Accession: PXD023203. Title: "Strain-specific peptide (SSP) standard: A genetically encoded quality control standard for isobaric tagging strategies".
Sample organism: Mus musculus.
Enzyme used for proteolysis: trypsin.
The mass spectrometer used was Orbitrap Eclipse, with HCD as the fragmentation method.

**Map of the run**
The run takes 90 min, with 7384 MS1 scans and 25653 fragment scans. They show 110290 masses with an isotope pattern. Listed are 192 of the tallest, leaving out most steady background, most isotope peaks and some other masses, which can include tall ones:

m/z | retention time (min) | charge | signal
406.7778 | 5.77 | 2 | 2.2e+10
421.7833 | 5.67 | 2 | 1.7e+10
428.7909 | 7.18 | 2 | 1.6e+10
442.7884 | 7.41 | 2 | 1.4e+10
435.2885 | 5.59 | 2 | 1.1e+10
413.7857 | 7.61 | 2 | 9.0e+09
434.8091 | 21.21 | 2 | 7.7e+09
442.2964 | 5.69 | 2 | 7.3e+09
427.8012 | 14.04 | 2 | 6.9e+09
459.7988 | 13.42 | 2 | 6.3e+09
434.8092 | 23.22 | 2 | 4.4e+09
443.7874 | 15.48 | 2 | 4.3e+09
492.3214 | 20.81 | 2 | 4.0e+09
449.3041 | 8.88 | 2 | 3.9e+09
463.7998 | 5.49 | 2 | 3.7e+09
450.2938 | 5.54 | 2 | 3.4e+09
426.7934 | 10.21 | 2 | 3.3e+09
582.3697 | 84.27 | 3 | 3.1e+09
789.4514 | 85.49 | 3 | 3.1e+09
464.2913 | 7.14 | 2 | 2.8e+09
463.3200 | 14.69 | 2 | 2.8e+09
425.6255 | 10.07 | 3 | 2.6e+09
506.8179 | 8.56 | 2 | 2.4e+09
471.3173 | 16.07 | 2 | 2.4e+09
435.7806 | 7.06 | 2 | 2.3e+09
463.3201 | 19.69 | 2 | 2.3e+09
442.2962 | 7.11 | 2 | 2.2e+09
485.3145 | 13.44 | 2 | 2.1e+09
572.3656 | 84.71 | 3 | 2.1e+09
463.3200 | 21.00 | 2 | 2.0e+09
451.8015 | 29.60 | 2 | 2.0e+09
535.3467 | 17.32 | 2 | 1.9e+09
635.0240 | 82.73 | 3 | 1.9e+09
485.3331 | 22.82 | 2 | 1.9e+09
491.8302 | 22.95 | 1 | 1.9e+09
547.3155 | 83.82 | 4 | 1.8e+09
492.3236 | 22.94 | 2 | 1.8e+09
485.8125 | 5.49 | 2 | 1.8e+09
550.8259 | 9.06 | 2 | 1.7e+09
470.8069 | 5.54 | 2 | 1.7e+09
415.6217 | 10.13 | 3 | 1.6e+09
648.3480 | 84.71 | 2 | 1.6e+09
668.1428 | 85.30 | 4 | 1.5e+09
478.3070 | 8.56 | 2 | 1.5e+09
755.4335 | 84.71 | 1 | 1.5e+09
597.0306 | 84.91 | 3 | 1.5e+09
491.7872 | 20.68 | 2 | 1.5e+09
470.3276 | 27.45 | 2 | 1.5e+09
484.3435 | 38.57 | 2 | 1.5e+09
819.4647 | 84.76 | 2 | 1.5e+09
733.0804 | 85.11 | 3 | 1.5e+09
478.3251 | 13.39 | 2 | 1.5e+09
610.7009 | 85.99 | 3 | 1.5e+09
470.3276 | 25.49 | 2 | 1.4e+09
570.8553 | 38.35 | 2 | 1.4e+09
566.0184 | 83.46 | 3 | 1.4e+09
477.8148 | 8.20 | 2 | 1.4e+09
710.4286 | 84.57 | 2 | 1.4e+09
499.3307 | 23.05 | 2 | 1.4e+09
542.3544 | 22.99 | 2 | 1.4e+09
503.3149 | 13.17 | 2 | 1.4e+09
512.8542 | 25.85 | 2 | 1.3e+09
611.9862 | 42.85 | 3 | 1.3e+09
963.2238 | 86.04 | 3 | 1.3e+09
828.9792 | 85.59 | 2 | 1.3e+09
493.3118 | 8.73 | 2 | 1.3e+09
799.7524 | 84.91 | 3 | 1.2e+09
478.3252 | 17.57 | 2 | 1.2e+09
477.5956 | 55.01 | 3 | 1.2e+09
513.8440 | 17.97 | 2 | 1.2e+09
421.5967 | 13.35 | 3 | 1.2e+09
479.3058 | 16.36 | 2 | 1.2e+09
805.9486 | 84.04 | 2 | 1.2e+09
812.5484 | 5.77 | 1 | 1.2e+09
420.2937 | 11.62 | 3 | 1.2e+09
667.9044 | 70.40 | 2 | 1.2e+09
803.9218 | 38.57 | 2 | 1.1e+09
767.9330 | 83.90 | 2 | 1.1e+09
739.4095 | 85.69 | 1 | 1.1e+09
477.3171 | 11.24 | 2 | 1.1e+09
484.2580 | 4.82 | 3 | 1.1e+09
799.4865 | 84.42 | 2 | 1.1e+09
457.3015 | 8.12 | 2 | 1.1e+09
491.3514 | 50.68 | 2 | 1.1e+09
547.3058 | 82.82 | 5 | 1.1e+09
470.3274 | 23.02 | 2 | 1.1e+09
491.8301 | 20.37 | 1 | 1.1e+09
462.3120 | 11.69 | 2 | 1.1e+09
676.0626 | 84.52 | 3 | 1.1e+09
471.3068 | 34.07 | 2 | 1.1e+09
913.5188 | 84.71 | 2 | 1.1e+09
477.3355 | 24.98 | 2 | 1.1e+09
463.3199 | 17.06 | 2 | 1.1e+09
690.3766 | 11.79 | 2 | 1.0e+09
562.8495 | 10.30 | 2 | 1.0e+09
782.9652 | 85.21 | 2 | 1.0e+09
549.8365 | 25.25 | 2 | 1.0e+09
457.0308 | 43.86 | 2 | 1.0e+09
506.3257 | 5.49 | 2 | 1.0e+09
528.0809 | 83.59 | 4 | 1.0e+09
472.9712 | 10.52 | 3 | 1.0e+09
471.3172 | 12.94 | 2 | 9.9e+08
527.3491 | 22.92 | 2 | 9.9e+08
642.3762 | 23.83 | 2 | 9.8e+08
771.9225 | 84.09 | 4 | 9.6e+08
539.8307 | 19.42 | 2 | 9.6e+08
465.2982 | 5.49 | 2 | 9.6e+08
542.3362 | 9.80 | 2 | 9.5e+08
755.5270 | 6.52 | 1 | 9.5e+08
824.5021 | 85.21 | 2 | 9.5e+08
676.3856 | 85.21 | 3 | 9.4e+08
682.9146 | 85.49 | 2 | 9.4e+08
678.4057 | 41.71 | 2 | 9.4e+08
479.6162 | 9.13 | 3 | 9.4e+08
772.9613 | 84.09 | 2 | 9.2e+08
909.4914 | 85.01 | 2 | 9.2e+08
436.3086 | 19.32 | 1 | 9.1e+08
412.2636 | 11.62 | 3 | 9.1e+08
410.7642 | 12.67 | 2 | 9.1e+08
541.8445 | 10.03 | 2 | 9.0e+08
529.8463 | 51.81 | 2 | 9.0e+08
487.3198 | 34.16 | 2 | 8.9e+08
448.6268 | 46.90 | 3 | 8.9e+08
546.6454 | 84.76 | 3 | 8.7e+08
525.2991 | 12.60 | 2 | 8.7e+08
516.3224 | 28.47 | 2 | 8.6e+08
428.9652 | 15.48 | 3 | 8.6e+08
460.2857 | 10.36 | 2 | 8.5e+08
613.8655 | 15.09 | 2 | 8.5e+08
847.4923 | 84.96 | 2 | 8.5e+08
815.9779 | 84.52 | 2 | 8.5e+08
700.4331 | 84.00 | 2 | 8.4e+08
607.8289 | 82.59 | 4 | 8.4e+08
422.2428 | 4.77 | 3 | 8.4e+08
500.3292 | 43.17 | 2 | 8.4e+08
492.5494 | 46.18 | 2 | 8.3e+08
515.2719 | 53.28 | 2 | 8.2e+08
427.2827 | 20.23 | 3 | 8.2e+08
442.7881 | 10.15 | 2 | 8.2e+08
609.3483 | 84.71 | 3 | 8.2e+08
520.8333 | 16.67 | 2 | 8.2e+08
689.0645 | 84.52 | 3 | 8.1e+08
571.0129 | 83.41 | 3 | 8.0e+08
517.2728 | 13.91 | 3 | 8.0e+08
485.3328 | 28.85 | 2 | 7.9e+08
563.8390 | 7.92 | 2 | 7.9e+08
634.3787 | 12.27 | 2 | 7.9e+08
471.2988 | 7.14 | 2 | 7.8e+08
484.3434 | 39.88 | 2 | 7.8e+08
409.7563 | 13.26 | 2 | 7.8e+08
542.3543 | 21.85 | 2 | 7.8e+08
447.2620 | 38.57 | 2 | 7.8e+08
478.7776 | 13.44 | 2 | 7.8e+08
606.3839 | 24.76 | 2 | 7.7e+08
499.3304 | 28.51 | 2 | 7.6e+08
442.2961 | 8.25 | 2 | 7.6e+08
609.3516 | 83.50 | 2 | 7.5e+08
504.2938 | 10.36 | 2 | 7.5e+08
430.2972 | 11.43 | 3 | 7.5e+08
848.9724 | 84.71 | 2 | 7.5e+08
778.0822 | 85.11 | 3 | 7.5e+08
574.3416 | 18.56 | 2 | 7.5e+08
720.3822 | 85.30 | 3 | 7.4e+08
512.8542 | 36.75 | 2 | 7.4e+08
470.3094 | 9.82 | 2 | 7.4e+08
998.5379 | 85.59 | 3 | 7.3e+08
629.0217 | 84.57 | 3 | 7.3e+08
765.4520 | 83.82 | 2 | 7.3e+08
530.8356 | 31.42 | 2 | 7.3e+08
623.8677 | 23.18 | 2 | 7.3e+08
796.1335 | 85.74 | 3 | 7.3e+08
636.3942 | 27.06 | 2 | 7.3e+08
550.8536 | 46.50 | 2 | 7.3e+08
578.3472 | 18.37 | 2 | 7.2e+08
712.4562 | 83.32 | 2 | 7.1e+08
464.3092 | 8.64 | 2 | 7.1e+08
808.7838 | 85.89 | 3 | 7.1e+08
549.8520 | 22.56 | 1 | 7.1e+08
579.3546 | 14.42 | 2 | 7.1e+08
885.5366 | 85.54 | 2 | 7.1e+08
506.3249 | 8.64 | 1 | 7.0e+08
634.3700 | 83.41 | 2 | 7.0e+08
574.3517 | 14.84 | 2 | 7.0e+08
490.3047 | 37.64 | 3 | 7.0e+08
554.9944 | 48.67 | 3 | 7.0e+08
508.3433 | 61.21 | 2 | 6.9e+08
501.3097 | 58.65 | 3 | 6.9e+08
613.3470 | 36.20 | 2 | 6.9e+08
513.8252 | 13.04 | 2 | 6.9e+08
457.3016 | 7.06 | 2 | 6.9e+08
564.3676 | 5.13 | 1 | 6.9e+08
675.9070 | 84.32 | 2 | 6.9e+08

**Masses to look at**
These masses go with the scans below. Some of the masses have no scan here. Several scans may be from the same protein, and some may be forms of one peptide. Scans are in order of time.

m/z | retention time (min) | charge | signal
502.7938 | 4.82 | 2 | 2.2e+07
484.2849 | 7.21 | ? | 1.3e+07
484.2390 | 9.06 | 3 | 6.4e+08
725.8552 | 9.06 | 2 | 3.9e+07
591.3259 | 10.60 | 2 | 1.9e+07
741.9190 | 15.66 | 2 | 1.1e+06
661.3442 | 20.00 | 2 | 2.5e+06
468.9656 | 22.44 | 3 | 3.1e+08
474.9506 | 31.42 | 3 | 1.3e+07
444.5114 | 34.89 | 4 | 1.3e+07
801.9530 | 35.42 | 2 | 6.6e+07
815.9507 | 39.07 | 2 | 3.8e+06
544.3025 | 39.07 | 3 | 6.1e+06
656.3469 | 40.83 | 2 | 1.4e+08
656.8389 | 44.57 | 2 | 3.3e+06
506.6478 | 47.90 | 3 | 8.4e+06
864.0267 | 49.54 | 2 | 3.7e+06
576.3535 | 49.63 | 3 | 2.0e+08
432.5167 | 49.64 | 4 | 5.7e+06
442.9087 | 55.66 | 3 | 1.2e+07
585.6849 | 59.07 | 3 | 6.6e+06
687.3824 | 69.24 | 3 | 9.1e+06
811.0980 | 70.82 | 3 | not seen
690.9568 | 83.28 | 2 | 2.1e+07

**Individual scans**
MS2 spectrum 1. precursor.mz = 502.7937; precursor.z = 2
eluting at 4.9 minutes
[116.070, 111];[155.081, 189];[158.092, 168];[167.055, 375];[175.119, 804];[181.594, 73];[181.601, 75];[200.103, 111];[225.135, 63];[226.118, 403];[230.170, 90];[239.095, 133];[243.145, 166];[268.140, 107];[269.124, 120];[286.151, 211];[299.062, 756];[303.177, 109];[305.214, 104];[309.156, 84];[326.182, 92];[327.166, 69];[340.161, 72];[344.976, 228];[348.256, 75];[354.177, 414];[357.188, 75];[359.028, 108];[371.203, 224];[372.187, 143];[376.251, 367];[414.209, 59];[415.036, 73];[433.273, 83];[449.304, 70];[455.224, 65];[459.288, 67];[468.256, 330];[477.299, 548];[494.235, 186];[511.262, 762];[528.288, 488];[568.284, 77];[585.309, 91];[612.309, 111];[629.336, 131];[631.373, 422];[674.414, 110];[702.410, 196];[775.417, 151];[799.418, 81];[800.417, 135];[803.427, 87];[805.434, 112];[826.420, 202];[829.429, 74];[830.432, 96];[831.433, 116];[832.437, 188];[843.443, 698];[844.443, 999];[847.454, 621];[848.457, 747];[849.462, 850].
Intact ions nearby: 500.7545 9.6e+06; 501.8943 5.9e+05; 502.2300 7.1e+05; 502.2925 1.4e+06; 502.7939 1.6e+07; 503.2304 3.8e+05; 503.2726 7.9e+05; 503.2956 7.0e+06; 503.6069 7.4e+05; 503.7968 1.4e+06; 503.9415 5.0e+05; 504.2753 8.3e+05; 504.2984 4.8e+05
Fragment ions:
158.092,y1-NH3
175.119,y1
226.118,internal-PGA
286.151,y2-NH3
303.177,y2
305.214,intact tag
327.166,internal-TPGA
348.256,a1
354.177,internal-PGAQ
357.188,y3-NH3
376.251,b1
414.209,y4-NH3
449.304,a2
459.288,b2-H2O
477.299,b2
511.262,y5-NH3
528.288,y5
612.309,y6-NH3
629.336,y6
631.373,b4
674.414,a5
702.410,b5
Top candidate: (tmtpro)-ATPGAQR
Probability: 70%

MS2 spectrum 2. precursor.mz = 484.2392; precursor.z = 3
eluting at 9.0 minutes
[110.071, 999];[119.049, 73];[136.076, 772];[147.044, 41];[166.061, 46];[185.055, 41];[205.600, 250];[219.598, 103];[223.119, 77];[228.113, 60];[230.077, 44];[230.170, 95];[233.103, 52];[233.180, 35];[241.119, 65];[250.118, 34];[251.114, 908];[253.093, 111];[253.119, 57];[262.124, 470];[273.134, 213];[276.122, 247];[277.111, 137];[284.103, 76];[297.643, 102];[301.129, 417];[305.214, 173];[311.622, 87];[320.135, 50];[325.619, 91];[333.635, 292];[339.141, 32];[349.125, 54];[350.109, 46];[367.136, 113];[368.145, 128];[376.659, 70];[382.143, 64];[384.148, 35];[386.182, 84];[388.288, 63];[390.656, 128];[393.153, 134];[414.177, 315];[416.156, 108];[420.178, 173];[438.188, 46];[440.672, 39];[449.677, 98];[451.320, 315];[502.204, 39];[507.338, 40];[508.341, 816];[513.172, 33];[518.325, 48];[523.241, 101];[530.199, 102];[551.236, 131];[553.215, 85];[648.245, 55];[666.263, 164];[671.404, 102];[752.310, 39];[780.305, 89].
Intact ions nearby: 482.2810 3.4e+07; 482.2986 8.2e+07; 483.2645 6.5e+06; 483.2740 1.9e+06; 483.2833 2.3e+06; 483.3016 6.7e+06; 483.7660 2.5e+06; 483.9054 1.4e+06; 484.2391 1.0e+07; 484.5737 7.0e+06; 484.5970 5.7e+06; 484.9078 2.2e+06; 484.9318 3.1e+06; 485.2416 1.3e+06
Fragment ions:
110.071,immonium H
136.076,immonium Y
223.119,a2
230.077,internal-DN
233.103,b2-H2O
251.114,b2
253.093,internal-HD
273.134,internal-HY-CO
276.122,b4++
301.129,internal-HY
305.214,intact tag
333.635,b5++
367.136,internal-HDN
382.143,b6-NH3++
386.182,a3
390.656,b6++
414.177,b3
416.156,internal-YHD
438.188,internal-HYH
451.320,y1
508.341,y2
523.241,a4
530.199,internal-YHDN
551.236,b4
553.215,internal-HYHD
666.263,b5
671.404,y3
752.310,a6
780.305,b6
Top candidate: (ac)-AHYHDNYGK(tmtpro)
Probability: 99%

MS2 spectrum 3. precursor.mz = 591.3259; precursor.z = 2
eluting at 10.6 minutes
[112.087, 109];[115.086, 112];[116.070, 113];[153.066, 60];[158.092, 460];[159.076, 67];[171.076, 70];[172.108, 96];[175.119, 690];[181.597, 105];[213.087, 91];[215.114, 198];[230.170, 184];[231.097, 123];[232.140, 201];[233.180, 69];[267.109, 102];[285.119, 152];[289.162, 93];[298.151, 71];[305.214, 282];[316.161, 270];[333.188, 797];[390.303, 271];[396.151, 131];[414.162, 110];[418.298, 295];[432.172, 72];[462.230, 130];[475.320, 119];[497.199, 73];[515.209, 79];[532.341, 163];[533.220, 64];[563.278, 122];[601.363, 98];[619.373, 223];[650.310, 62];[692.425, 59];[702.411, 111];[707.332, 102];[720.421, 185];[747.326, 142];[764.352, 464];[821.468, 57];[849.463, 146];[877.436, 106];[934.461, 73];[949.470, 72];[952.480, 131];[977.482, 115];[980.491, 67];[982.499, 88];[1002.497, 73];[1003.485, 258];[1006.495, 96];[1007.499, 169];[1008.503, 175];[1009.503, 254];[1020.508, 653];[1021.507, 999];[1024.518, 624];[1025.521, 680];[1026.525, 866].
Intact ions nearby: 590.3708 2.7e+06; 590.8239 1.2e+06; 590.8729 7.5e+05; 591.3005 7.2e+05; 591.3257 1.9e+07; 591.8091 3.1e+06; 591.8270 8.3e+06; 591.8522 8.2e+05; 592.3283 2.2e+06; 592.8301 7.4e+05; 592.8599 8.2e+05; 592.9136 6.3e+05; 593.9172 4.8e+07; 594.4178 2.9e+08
Fragment ions:
112.087,immonium R-NH3
158.092,y1-NH3
175.119,y1
215.114,y2-NH3
232.140,y2
305.214,intact tag
316.161,y3-NH3
333.188,y3
390.303,a1
418.298,b1
462.230,y4
475.320,b2
532.341,b3
563.278,y5
601.363,b4-H2O
619.373,b4
650.310,y6
692.425,a5
702.411,b5-H2O
707.332,y7
720.421,b5
747.326,y8-NH3
764.352,y8
821.468,a6
849.463,b6
Top candidate: (tmtpro)-IGGSTETGR
Probability: 99%

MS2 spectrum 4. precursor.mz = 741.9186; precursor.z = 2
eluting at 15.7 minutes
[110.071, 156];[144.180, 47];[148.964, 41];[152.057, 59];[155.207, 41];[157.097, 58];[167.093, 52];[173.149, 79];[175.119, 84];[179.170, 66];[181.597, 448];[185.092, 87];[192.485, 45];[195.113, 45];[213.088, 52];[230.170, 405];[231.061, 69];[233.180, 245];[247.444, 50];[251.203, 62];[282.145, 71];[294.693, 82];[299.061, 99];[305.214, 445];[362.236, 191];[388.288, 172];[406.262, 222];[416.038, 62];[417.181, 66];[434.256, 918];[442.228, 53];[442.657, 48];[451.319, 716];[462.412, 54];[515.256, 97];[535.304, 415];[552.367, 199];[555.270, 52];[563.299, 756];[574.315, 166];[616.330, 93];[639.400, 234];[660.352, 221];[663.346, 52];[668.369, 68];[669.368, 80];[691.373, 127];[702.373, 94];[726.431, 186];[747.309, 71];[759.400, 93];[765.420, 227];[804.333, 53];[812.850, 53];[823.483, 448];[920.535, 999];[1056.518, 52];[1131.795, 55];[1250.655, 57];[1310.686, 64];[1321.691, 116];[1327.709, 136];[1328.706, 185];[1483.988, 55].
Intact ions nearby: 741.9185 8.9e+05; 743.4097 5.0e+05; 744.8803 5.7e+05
Fragment ions:
157.097,internal-PS-CO
185.092,internal-PS
195.113,internal-PP
282.145,internal-PPS
305.214,intact tag
406.262,a1
434.256,b1
451.319,y1
535.304,a2
552.367,y2
563.299,b2
639.400,y3
660.352,b3
726.431,y4
823.483,y5
920.535,y6
Top candidate: (tmtpro)-EEPPSSTK(tmtpro)
Probability: 99%

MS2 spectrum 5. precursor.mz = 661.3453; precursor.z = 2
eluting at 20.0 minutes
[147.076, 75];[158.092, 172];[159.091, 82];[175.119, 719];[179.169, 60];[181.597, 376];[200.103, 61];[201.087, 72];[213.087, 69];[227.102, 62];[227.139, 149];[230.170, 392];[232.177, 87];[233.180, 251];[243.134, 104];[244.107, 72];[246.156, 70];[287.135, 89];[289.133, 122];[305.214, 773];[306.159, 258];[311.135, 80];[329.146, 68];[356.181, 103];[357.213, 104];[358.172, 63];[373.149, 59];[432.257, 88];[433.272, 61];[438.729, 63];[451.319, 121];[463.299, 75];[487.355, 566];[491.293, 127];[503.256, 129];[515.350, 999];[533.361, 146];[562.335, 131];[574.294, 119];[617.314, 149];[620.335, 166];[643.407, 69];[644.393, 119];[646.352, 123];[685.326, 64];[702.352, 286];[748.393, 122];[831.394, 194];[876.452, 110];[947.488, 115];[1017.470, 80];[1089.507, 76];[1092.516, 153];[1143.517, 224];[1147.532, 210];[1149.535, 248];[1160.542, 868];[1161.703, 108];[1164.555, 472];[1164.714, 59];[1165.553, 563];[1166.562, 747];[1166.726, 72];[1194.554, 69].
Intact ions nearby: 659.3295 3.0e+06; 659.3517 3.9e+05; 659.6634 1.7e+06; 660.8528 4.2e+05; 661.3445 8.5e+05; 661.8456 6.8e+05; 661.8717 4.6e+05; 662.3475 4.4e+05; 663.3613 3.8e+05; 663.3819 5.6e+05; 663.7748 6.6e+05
Fragment ions:
158.092,y1-NH3
159.091,immonium W
175.119,y1
200.103,internal-AGA
287.135,y2-NH3
305.214,intact tag
311.135,internal-EQA-H2O
329.146,internal-EQA
358.172,y3-NH3
463.299,a1
491.293,b1
503.256,y5
574.294,y6
620.335,b2
685.326,y7-NH3
702.352,y7
748.393,b3
831.394,y8
876.452,b5
947.488,b6
Top candidate: (tmtpro)-WEQAGAAER
Probability: 99%

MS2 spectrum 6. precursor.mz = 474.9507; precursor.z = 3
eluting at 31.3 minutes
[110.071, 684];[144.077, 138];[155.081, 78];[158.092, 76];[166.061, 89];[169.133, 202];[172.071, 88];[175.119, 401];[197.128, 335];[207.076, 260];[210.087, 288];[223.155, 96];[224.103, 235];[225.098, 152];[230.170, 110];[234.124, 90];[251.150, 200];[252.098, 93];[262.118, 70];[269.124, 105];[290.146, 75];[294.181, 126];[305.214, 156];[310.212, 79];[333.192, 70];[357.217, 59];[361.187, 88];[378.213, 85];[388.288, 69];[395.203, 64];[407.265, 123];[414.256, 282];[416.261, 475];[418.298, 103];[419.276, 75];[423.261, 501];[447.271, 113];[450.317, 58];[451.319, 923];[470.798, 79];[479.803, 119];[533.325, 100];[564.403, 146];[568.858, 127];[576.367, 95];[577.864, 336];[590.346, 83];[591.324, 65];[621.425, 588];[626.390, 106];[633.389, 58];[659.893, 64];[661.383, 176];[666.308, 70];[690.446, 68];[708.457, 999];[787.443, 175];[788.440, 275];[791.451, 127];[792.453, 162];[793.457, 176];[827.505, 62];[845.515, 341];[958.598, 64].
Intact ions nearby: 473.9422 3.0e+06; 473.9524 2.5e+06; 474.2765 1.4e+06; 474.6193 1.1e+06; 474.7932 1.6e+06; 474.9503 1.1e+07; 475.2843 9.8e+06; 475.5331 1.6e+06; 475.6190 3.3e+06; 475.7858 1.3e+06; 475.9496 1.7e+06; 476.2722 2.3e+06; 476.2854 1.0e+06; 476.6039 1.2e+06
Fragment ions:
110.071,immonium H
144.077,a2
155.081,internal-GP
169.133,internal-PV-CO
172.071,b2
197.128,internal-PV
223.155,internal-IH-CO
225.098,internal-HS
251.150,internal-IH
252.098,b3-NH3
269.124,b3
294.181,internal-PPV
305.214,intact tag
310.212,internal-PVI
395.203,internal-IHSG
407.265,internal-PPVI
414.256,y5-H2O++
423.261,y5++
447.271,internal-PVIH
451.319,y1
470.798,y6-H2O++
479.803,y6++
564.403,y2
568.858,y8-H2O++
577.864,y8++
591.324,internal-PVIHSG
621.425,y3
626.390,y9++
690.446,y4-H2O
708.457,y4
827.505,y5-H2O
845.515,y5
958.598,y6
Top candidate: NGPPVIHSGIK(tmtpro)
Probability: 99%

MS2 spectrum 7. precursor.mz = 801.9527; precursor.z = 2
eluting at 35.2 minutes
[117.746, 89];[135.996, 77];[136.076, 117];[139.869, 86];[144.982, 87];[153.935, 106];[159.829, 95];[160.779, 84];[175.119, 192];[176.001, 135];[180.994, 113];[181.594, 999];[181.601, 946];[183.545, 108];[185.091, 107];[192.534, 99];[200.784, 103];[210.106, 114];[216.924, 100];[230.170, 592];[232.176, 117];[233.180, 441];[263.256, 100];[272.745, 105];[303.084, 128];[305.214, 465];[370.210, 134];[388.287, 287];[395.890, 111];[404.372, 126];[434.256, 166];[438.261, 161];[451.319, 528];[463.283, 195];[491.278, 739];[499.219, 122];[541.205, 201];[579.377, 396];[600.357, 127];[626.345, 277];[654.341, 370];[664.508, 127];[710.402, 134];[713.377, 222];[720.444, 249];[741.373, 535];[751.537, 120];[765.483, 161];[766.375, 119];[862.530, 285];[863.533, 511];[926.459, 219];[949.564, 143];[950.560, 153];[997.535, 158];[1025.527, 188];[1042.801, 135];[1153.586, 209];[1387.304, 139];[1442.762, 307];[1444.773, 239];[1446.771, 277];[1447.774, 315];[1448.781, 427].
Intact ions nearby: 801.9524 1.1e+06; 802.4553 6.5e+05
Fragment ions:
136.076,immonium Y
305.214,intact tag
451.319,y1
463.283,a2
491.278,b2
579.377,y2
626.345,a3
654.341,b3
713.377,a4
741.373,b4
765.483,y4
862.530,y5
949.564,y6
950.560,y6 M+1
Top candidate: (tmtpro)-GEYSPSVQK(tmtpro)
Probability: 98%

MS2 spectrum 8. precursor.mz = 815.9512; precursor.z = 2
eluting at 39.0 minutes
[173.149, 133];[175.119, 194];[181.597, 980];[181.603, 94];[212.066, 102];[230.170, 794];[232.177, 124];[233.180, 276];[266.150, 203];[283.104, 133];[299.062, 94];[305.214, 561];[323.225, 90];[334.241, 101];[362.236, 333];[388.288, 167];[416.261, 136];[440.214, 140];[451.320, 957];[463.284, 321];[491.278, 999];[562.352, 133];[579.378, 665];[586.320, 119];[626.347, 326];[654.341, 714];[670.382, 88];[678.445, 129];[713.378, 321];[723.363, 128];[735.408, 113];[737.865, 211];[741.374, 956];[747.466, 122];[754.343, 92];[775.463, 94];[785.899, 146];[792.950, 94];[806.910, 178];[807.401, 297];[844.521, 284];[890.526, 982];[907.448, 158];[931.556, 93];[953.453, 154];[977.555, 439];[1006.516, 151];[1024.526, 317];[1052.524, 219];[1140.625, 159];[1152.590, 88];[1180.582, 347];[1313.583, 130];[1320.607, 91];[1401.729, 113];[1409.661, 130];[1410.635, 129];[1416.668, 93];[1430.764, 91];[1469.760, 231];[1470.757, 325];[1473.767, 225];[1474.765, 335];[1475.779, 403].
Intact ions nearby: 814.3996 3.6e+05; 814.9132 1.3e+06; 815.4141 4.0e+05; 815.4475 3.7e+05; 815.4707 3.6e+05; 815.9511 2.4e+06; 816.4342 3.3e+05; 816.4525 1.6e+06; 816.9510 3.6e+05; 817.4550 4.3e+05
Against scan 7, this peptide measures about 28.00 Da heavier. The peaks in common include scan 7's b2, b3, b4, y1 and y2. Moved by the same mass: scan 7's y5 to 890.526, y6 to 977.555.
Fragment ions:
305.214,intact tag
334.241,a1
362.236,b1
440.214,internal-PS(fo)VQ
451.320,y1
463.284,a2
491.278,b2
562.352,y2-NH3
579.378,y2
626.347,a3
654.341,b3
678.445,y3
713.378,a4
723.363,b4-H2O
741.374,b4
775.463,y4-H2O
890.526,y5
953.453,b6
977.555,y6
1024.526,a7
1052.524,b7
1140.625,y7
1152.590,a8
1180.582,b8
Top candidate: (tmtpro)-GEYSPS(fo)VQK(tmtpro)
Probability: 90%

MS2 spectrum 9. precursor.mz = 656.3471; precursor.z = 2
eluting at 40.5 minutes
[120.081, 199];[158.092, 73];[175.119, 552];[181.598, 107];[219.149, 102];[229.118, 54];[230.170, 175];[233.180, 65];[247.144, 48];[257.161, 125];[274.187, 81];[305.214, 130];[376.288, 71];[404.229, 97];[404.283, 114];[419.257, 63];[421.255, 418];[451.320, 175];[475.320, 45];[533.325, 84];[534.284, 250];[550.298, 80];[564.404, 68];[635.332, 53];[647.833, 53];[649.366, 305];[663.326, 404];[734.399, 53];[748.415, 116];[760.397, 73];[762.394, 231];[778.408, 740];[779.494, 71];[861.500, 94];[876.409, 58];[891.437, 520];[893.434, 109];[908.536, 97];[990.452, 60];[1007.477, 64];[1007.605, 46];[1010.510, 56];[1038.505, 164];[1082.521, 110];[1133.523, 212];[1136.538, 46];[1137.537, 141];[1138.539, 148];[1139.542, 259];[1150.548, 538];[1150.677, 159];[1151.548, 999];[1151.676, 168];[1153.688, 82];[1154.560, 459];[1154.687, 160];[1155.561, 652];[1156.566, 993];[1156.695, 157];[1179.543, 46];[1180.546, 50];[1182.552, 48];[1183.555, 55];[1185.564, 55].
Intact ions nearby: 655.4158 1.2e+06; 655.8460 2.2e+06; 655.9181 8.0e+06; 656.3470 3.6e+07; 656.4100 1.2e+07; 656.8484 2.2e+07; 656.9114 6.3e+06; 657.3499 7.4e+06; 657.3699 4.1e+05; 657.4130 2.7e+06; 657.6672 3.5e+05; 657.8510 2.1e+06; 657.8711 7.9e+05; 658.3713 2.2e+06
Fragment ions:
120.081,immonium F
158.092,y1-NH3
175.119,y1
257.161,y2-NH3
274.187,y2
305.214,intact tag
404.229,y3-NH3
419.257,b1
421.255,y3
534.284,b2
550.298,y4
635.332,a3
647.833,prec-NH3++
649.366,y5
663.326,b3
734.399,a4
760.397,y6-H2O
762.394,b4
778.408,y6
876.409,y7-NH3
891.437,b5
893.434,y7
1010.510,a6
1038.505,b6
Top candidate: (tmtpro)-NDEVEFVR
Probability: 99%

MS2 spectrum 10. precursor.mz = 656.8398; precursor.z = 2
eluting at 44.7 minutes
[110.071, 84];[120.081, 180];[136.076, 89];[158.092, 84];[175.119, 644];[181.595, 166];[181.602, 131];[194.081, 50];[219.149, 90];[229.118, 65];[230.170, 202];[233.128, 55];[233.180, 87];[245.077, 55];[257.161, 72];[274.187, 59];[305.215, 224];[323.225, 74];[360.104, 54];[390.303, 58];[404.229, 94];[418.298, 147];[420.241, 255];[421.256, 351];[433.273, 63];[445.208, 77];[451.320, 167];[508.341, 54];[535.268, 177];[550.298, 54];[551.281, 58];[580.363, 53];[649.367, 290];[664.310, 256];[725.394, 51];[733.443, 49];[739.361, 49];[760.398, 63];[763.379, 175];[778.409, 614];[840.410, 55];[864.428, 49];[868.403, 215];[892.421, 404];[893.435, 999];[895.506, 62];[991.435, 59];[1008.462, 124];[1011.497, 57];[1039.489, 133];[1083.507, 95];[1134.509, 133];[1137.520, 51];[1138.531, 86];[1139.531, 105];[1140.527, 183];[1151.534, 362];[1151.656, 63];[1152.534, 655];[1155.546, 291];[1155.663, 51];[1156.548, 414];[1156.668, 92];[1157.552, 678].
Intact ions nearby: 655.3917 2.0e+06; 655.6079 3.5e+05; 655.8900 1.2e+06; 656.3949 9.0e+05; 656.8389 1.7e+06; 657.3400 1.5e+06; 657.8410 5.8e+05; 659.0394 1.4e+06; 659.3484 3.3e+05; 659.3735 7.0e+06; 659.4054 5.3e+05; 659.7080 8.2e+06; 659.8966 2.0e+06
Compared with scan 9, the neutral mass is about 0.99 Da heavier. Shared peaks include scan 9's y1, y2, y3, y4, y5, y6 and y7. Shifted by that mass: scan 9's b1 to 420.241, b2 to 535.268, b3 to 664.310, b4 to 763.379, b5 to 892.421.
Fragment ions:
120.081,immonium F
158.092,y1-NH3
175.119,y1
229.118,internal-EV
245.077,internal-DE
257.161,y2-NH3
274.187,y2
305.215,intact tag
404.229,y3-NH3
420.241,b1
421.256,y3
535.268,b2
550.298,y4
649.367,y5
664.310,b3
760.398,y6-H2O
763.379,b4
778.409,y6
864.428,a5
892.421,b5
893.435,y7
1011.497,a6
1039.489,b6
Top candidate: (tmtpro)-N(deam)DEVEFVR
Probability: 99%

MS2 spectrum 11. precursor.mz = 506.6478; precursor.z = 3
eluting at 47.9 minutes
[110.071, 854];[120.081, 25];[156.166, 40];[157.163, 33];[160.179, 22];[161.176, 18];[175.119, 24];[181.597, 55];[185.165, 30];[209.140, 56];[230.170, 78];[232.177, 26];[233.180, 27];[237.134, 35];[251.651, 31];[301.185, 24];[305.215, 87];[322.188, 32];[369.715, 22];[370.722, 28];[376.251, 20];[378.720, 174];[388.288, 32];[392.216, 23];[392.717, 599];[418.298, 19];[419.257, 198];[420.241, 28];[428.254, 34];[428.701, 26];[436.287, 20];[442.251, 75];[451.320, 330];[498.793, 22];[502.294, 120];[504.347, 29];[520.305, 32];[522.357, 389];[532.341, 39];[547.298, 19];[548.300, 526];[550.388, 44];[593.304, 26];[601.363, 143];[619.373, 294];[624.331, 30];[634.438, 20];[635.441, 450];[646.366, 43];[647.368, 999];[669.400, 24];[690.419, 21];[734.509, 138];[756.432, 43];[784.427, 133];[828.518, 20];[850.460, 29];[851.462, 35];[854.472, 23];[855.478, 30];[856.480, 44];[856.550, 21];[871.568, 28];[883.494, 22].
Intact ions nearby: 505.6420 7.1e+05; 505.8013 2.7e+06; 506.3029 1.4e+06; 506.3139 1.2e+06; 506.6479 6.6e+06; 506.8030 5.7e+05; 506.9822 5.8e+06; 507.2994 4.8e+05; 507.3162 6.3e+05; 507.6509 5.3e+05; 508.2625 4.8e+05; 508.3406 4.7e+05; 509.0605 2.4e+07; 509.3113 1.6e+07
Fragment ions:
110.071,immonium H
209.140,internal-VH-CO
237.134,internal-VH
305.215,intact tag
392.717,b4++
419.257,b1
436.287,y5++
442.251,b5++
451.320,y1
498.793,b6++
504.347,y2-H2O
520.305,a2
522.357,y2
548.300,b2
619.373,a3
635.441,y3
647.368,b3
734.509,y4
756.432,a4
784.427,b4
871.568,y5
883.494,b5
Top candidate: (tmtpro)-NT(fo)VHVLAK(tmtpro)
Probability: 80%

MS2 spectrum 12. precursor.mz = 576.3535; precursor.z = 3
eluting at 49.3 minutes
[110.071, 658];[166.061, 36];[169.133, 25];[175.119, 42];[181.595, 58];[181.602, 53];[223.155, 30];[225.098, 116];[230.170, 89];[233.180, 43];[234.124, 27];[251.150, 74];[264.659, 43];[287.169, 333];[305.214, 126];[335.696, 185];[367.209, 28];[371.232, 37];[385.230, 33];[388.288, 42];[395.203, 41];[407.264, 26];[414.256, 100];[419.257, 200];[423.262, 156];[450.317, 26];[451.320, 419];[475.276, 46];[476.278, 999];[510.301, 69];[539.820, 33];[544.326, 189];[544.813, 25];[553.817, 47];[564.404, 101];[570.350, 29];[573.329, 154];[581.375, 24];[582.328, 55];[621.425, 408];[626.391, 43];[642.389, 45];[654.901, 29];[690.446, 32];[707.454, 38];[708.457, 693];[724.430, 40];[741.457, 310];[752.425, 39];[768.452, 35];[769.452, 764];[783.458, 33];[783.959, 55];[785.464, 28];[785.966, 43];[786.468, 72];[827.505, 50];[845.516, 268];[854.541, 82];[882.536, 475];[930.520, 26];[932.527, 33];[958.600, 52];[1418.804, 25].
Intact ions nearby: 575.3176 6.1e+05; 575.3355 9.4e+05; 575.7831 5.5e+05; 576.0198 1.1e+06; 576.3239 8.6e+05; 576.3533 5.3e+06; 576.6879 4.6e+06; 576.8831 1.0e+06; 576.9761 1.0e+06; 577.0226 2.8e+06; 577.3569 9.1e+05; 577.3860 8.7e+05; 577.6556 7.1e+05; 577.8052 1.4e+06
Relative to scan 6, the neutral mass is about 304.21 Da heavier. Shared peaks include scan 6's y1, y2, y3, y4, y5, y5++, y6 and y9++. Shifted by that mass: scan 6's b2 to 476.278, b3 to 573.329.
Fragment ions:
110.071,immonium H
223.155,internal-IH-CO
225.098,internal-HS
251.150,internal-IH
305.214,intact tag
395.203,internal-IHSG
407.264,internal-PPVI
414.256,y5-H2O++
419.257,b1
423.262,y5++
451.320,y1
476.278,b2
510.301,b7++
544.326,internal-PPVIH
544.813,b8-H2O++
553.817,b8++
564.404,y2
570.350,prec-H2O+++
573.329,b3
582.328,b9++
621.425,y3
626.391,y9++
654.901,y10++
690.446,y4-H2O
708.457,y4
741.457,a5
752.425,b5-NH3
769.452,b5
827.505,y5-H2O
845.516,y5
854.541,a6
882.536,b6
958.600,y6
Top candidate: (tmtpro)-NGPPVIHSGIK(tmtpro)
Probability: 99%

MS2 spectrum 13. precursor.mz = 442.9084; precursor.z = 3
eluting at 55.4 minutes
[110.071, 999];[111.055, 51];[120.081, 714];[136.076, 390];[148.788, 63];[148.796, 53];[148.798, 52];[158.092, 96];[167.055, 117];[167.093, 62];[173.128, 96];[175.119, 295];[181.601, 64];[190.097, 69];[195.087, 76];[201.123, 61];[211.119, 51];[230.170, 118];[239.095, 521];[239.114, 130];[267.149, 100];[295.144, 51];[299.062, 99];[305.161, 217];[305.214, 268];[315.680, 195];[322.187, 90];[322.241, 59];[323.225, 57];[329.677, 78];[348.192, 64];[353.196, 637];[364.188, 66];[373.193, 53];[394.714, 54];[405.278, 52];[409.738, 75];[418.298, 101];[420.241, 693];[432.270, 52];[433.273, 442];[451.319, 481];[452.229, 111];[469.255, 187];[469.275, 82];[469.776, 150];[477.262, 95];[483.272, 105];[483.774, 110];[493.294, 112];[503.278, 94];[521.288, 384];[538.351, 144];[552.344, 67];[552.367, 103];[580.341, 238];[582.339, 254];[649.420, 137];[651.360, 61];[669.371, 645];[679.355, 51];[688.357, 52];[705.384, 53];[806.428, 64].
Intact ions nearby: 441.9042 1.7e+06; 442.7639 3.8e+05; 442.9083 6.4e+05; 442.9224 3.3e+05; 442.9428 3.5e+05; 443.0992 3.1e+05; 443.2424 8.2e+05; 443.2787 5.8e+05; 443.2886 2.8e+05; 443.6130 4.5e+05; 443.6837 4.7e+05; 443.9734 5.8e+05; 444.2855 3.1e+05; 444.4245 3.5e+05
Fragment ions:
110.071,immonium H
120.081,immonium F
158.092,y1-NH3
173.128,internal-SL-CO
175.119,y1
201.123,internal-SL
211.119,internal-TH-CO
239.114,internal-TH
267.149,internal-FF-CO
295.144,internal-FF
305.161,y2-NH3
305.214,intact tag
322.187,y2
329.677,b3++
348.192,internal-SLF
364.188,b4-H2O++
373.193,b4++
394.714,y6-H2O++
420.241,b1
452.229,y3-NH3
469.255,y3
493.294,a2
521.288,b2
582.339,y4
651.360,y5-H2O
669.371,y5
806.428,y6
Top candidate: (tmtpro)-DTHSLFFR
Probability: 99%

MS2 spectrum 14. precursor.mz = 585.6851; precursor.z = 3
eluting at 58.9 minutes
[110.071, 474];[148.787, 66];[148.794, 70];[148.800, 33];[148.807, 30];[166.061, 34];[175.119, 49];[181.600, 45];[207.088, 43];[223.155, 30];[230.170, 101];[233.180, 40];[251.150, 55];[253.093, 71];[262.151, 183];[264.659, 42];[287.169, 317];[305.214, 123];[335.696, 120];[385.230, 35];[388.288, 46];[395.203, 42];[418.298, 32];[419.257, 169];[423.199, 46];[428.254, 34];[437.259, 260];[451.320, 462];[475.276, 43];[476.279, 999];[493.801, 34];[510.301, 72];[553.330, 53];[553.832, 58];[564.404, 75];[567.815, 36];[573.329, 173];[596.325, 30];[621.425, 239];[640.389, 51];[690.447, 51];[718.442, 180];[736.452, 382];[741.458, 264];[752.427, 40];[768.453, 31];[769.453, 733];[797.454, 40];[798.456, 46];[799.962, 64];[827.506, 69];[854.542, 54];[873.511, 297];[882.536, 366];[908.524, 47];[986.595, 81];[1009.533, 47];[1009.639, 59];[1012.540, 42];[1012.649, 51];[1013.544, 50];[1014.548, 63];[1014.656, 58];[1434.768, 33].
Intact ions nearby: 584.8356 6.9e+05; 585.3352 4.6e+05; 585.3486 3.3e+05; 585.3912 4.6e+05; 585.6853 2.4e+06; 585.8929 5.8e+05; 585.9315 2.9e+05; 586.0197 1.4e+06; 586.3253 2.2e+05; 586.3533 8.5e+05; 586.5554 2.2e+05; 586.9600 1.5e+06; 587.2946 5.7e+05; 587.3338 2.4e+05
Against scan 12, the neutral mass is about 27.99 Da heavier. Shared peaks include scan 12's b2, b3, b5, b6, b7++, y1, y2 and y3. Shifted by that mass, divided by the ion's charge: that scan's b8++ to 567.815, b9++ to 596.325, y4 to 736.452, y5 to 873.511, y5++ to 437.259.
Fragment ions:
110.071,immonium H
223.155,internal-IH-CO
251.150,internal-IH
253.093,internal-HS(fo)
305.214,intact tag
419.257,b1
423.199,internal-IHS(fo)G
428.254,y5-H2O++
437.259,y5++
451.320,y1
476.279,b2
493.801,y6++
510.301,b7++
564.404,y2
567.815,b8++
573.329,b3
596.325,b9++
621.425,y3
640.389,y9++
718.442,y4-H2O
736.452,y4
741.458,a5
752.427,b5-NH3
769.453,b5
854.542,a6
873.511,y5
882.536,b6
986.595,y6
Top candidate: (tmtpro)-NGPPVIHS(fo)GIK(tmtpro)
Probability: 90%

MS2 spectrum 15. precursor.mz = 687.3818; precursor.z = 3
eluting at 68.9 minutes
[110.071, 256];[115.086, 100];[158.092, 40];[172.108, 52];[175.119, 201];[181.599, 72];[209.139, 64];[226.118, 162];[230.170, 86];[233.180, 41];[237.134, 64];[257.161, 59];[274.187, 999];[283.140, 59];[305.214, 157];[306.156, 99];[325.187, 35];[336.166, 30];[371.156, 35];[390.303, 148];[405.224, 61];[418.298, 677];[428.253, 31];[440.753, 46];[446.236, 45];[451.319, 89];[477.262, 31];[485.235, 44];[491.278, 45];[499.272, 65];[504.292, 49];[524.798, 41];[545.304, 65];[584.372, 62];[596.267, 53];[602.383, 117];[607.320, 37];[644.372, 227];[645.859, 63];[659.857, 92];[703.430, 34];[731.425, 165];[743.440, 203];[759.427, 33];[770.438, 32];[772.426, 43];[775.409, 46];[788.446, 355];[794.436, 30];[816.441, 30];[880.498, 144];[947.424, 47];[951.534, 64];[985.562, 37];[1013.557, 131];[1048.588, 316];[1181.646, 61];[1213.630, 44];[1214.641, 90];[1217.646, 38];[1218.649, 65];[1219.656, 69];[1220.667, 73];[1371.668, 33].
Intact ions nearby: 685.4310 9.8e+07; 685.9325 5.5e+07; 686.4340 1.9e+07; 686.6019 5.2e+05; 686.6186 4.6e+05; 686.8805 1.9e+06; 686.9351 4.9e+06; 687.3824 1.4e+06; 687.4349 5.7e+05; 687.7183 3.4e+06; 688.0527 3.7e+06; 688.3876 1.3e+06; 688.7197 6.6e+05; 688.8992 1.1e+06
Fragment ions: none
Top candidate: none found

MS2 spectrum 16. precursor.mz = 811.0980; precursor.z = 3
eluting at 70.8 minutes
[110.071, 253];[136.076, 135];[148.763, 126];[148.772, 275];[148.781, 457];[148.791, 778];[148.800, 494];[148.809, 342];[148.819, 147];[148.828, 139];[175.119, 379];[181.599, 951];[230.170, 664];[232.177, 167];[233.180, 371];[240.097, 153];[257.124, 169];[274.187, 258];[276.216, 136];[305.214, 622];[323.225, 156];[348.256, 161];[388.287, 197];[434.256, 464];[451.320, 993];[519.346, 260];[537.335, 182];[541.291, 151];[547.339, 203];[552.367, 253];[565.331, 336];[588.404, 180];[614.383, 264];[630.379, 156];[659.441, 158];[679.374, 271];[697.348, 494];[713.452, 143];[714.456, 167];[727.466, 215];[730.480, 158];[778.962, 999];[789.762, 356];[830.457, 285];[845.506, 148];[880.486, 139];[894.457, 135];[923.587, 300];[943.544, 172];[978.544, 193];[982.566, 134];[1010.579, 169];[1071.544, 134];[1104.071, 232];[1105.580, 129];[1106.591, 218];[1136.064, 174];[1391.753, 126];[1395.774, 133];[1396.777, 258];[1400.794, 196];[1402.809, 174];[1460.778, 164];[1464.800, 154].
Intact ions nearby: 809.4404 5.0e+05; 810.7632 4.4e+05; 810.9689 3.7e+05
Fragment ions: none
Top candidate: no peptide assigned

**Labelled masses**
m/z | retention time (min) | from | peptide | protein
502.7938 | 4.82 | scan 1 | (tmtpro)-ATPGAQR (uncertain) | Ddost (or a close relative), if the peptide is right
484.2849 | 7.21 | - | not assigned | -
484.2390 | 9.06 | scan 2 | (ac)-AHYHDNYGK(tmtpro) | Uox
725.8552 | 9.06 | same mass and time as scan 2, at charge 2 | (ac)-AHYHDNYGK(tmtpro) | Uox
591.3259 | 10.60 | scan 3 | (tmtpro)-IGGSTETGR | Stt3a
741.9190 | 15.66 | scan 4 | (tmtpro)-EEPPSSTK(tmtpro) | H2-D1
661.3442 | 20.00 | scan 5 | (tmtpro)-WEQAGAAER | H2-D1 (or a close relative)
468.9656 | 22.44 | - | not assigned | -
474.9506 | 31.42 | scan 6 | NGPPVIHSGIK(tmtpro) | Uox
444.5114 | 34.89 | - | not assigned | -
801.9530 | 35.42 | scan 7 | (tmtpro)-GEYSPSVQK(tmtpro) | Uox
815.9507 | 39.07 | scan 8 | (tmtpro)-GEYSPS(fo)VQK(tmtpro) | Uox
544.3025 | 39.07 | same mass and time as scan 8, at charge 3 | (tmtpro)-GEYSPS(fo)VQK(tmtpro) | Uox
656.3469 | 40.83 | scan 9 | (tmtpro)-NDEVEFVR | Uox
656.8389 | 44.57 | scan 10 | (tmtpro)-N(deam)DEVEFVR | Uox
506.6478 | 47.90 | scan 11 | (tmtpro)-NT(fo)VHVLAK(tmtpro) (uncertain) | Uox, if the peptide is right
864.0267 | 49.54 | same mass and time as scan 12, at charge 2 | (tmtpro)-NGPPVIHSGIK(tmtpro) | Uox
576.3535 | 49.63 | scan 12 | (tmtpro)-NGPPVIHSGIK(tmtpro) | Uox
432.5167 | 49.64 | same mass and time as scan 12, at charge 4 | (tmtpro)-NGPPVIHSGIK(tmtpro) | Uox
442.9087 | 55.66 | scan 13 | (tmtpro)-DTHSLFFR | Ddost
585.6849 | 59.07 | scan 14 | (tmtpro)-NGPPVIHS(fo)GIK(tmtpro) | Uox
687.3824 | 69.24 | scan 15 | not assigned | -
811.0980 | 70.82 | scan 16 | not assigned | -
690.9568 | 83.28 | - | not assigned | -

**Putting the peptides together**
- Scans 2, 6, 7, 8, 9, 10, 12 and 14: 4 peptides of Uricase (Uox, P25688). These scans cover residues 2-18, 148-158 and 228-236 of its 303 residues. Scan 11 may belong here too.
- Scans 4 and 5: 2 peptides of H-2 class I histocompatibility antigen, alpha chain (H2-D1, P01895). These scans cover residues 104-112 and 234-241 of its 298 residues. 1 of the peptides could also come from a close relative.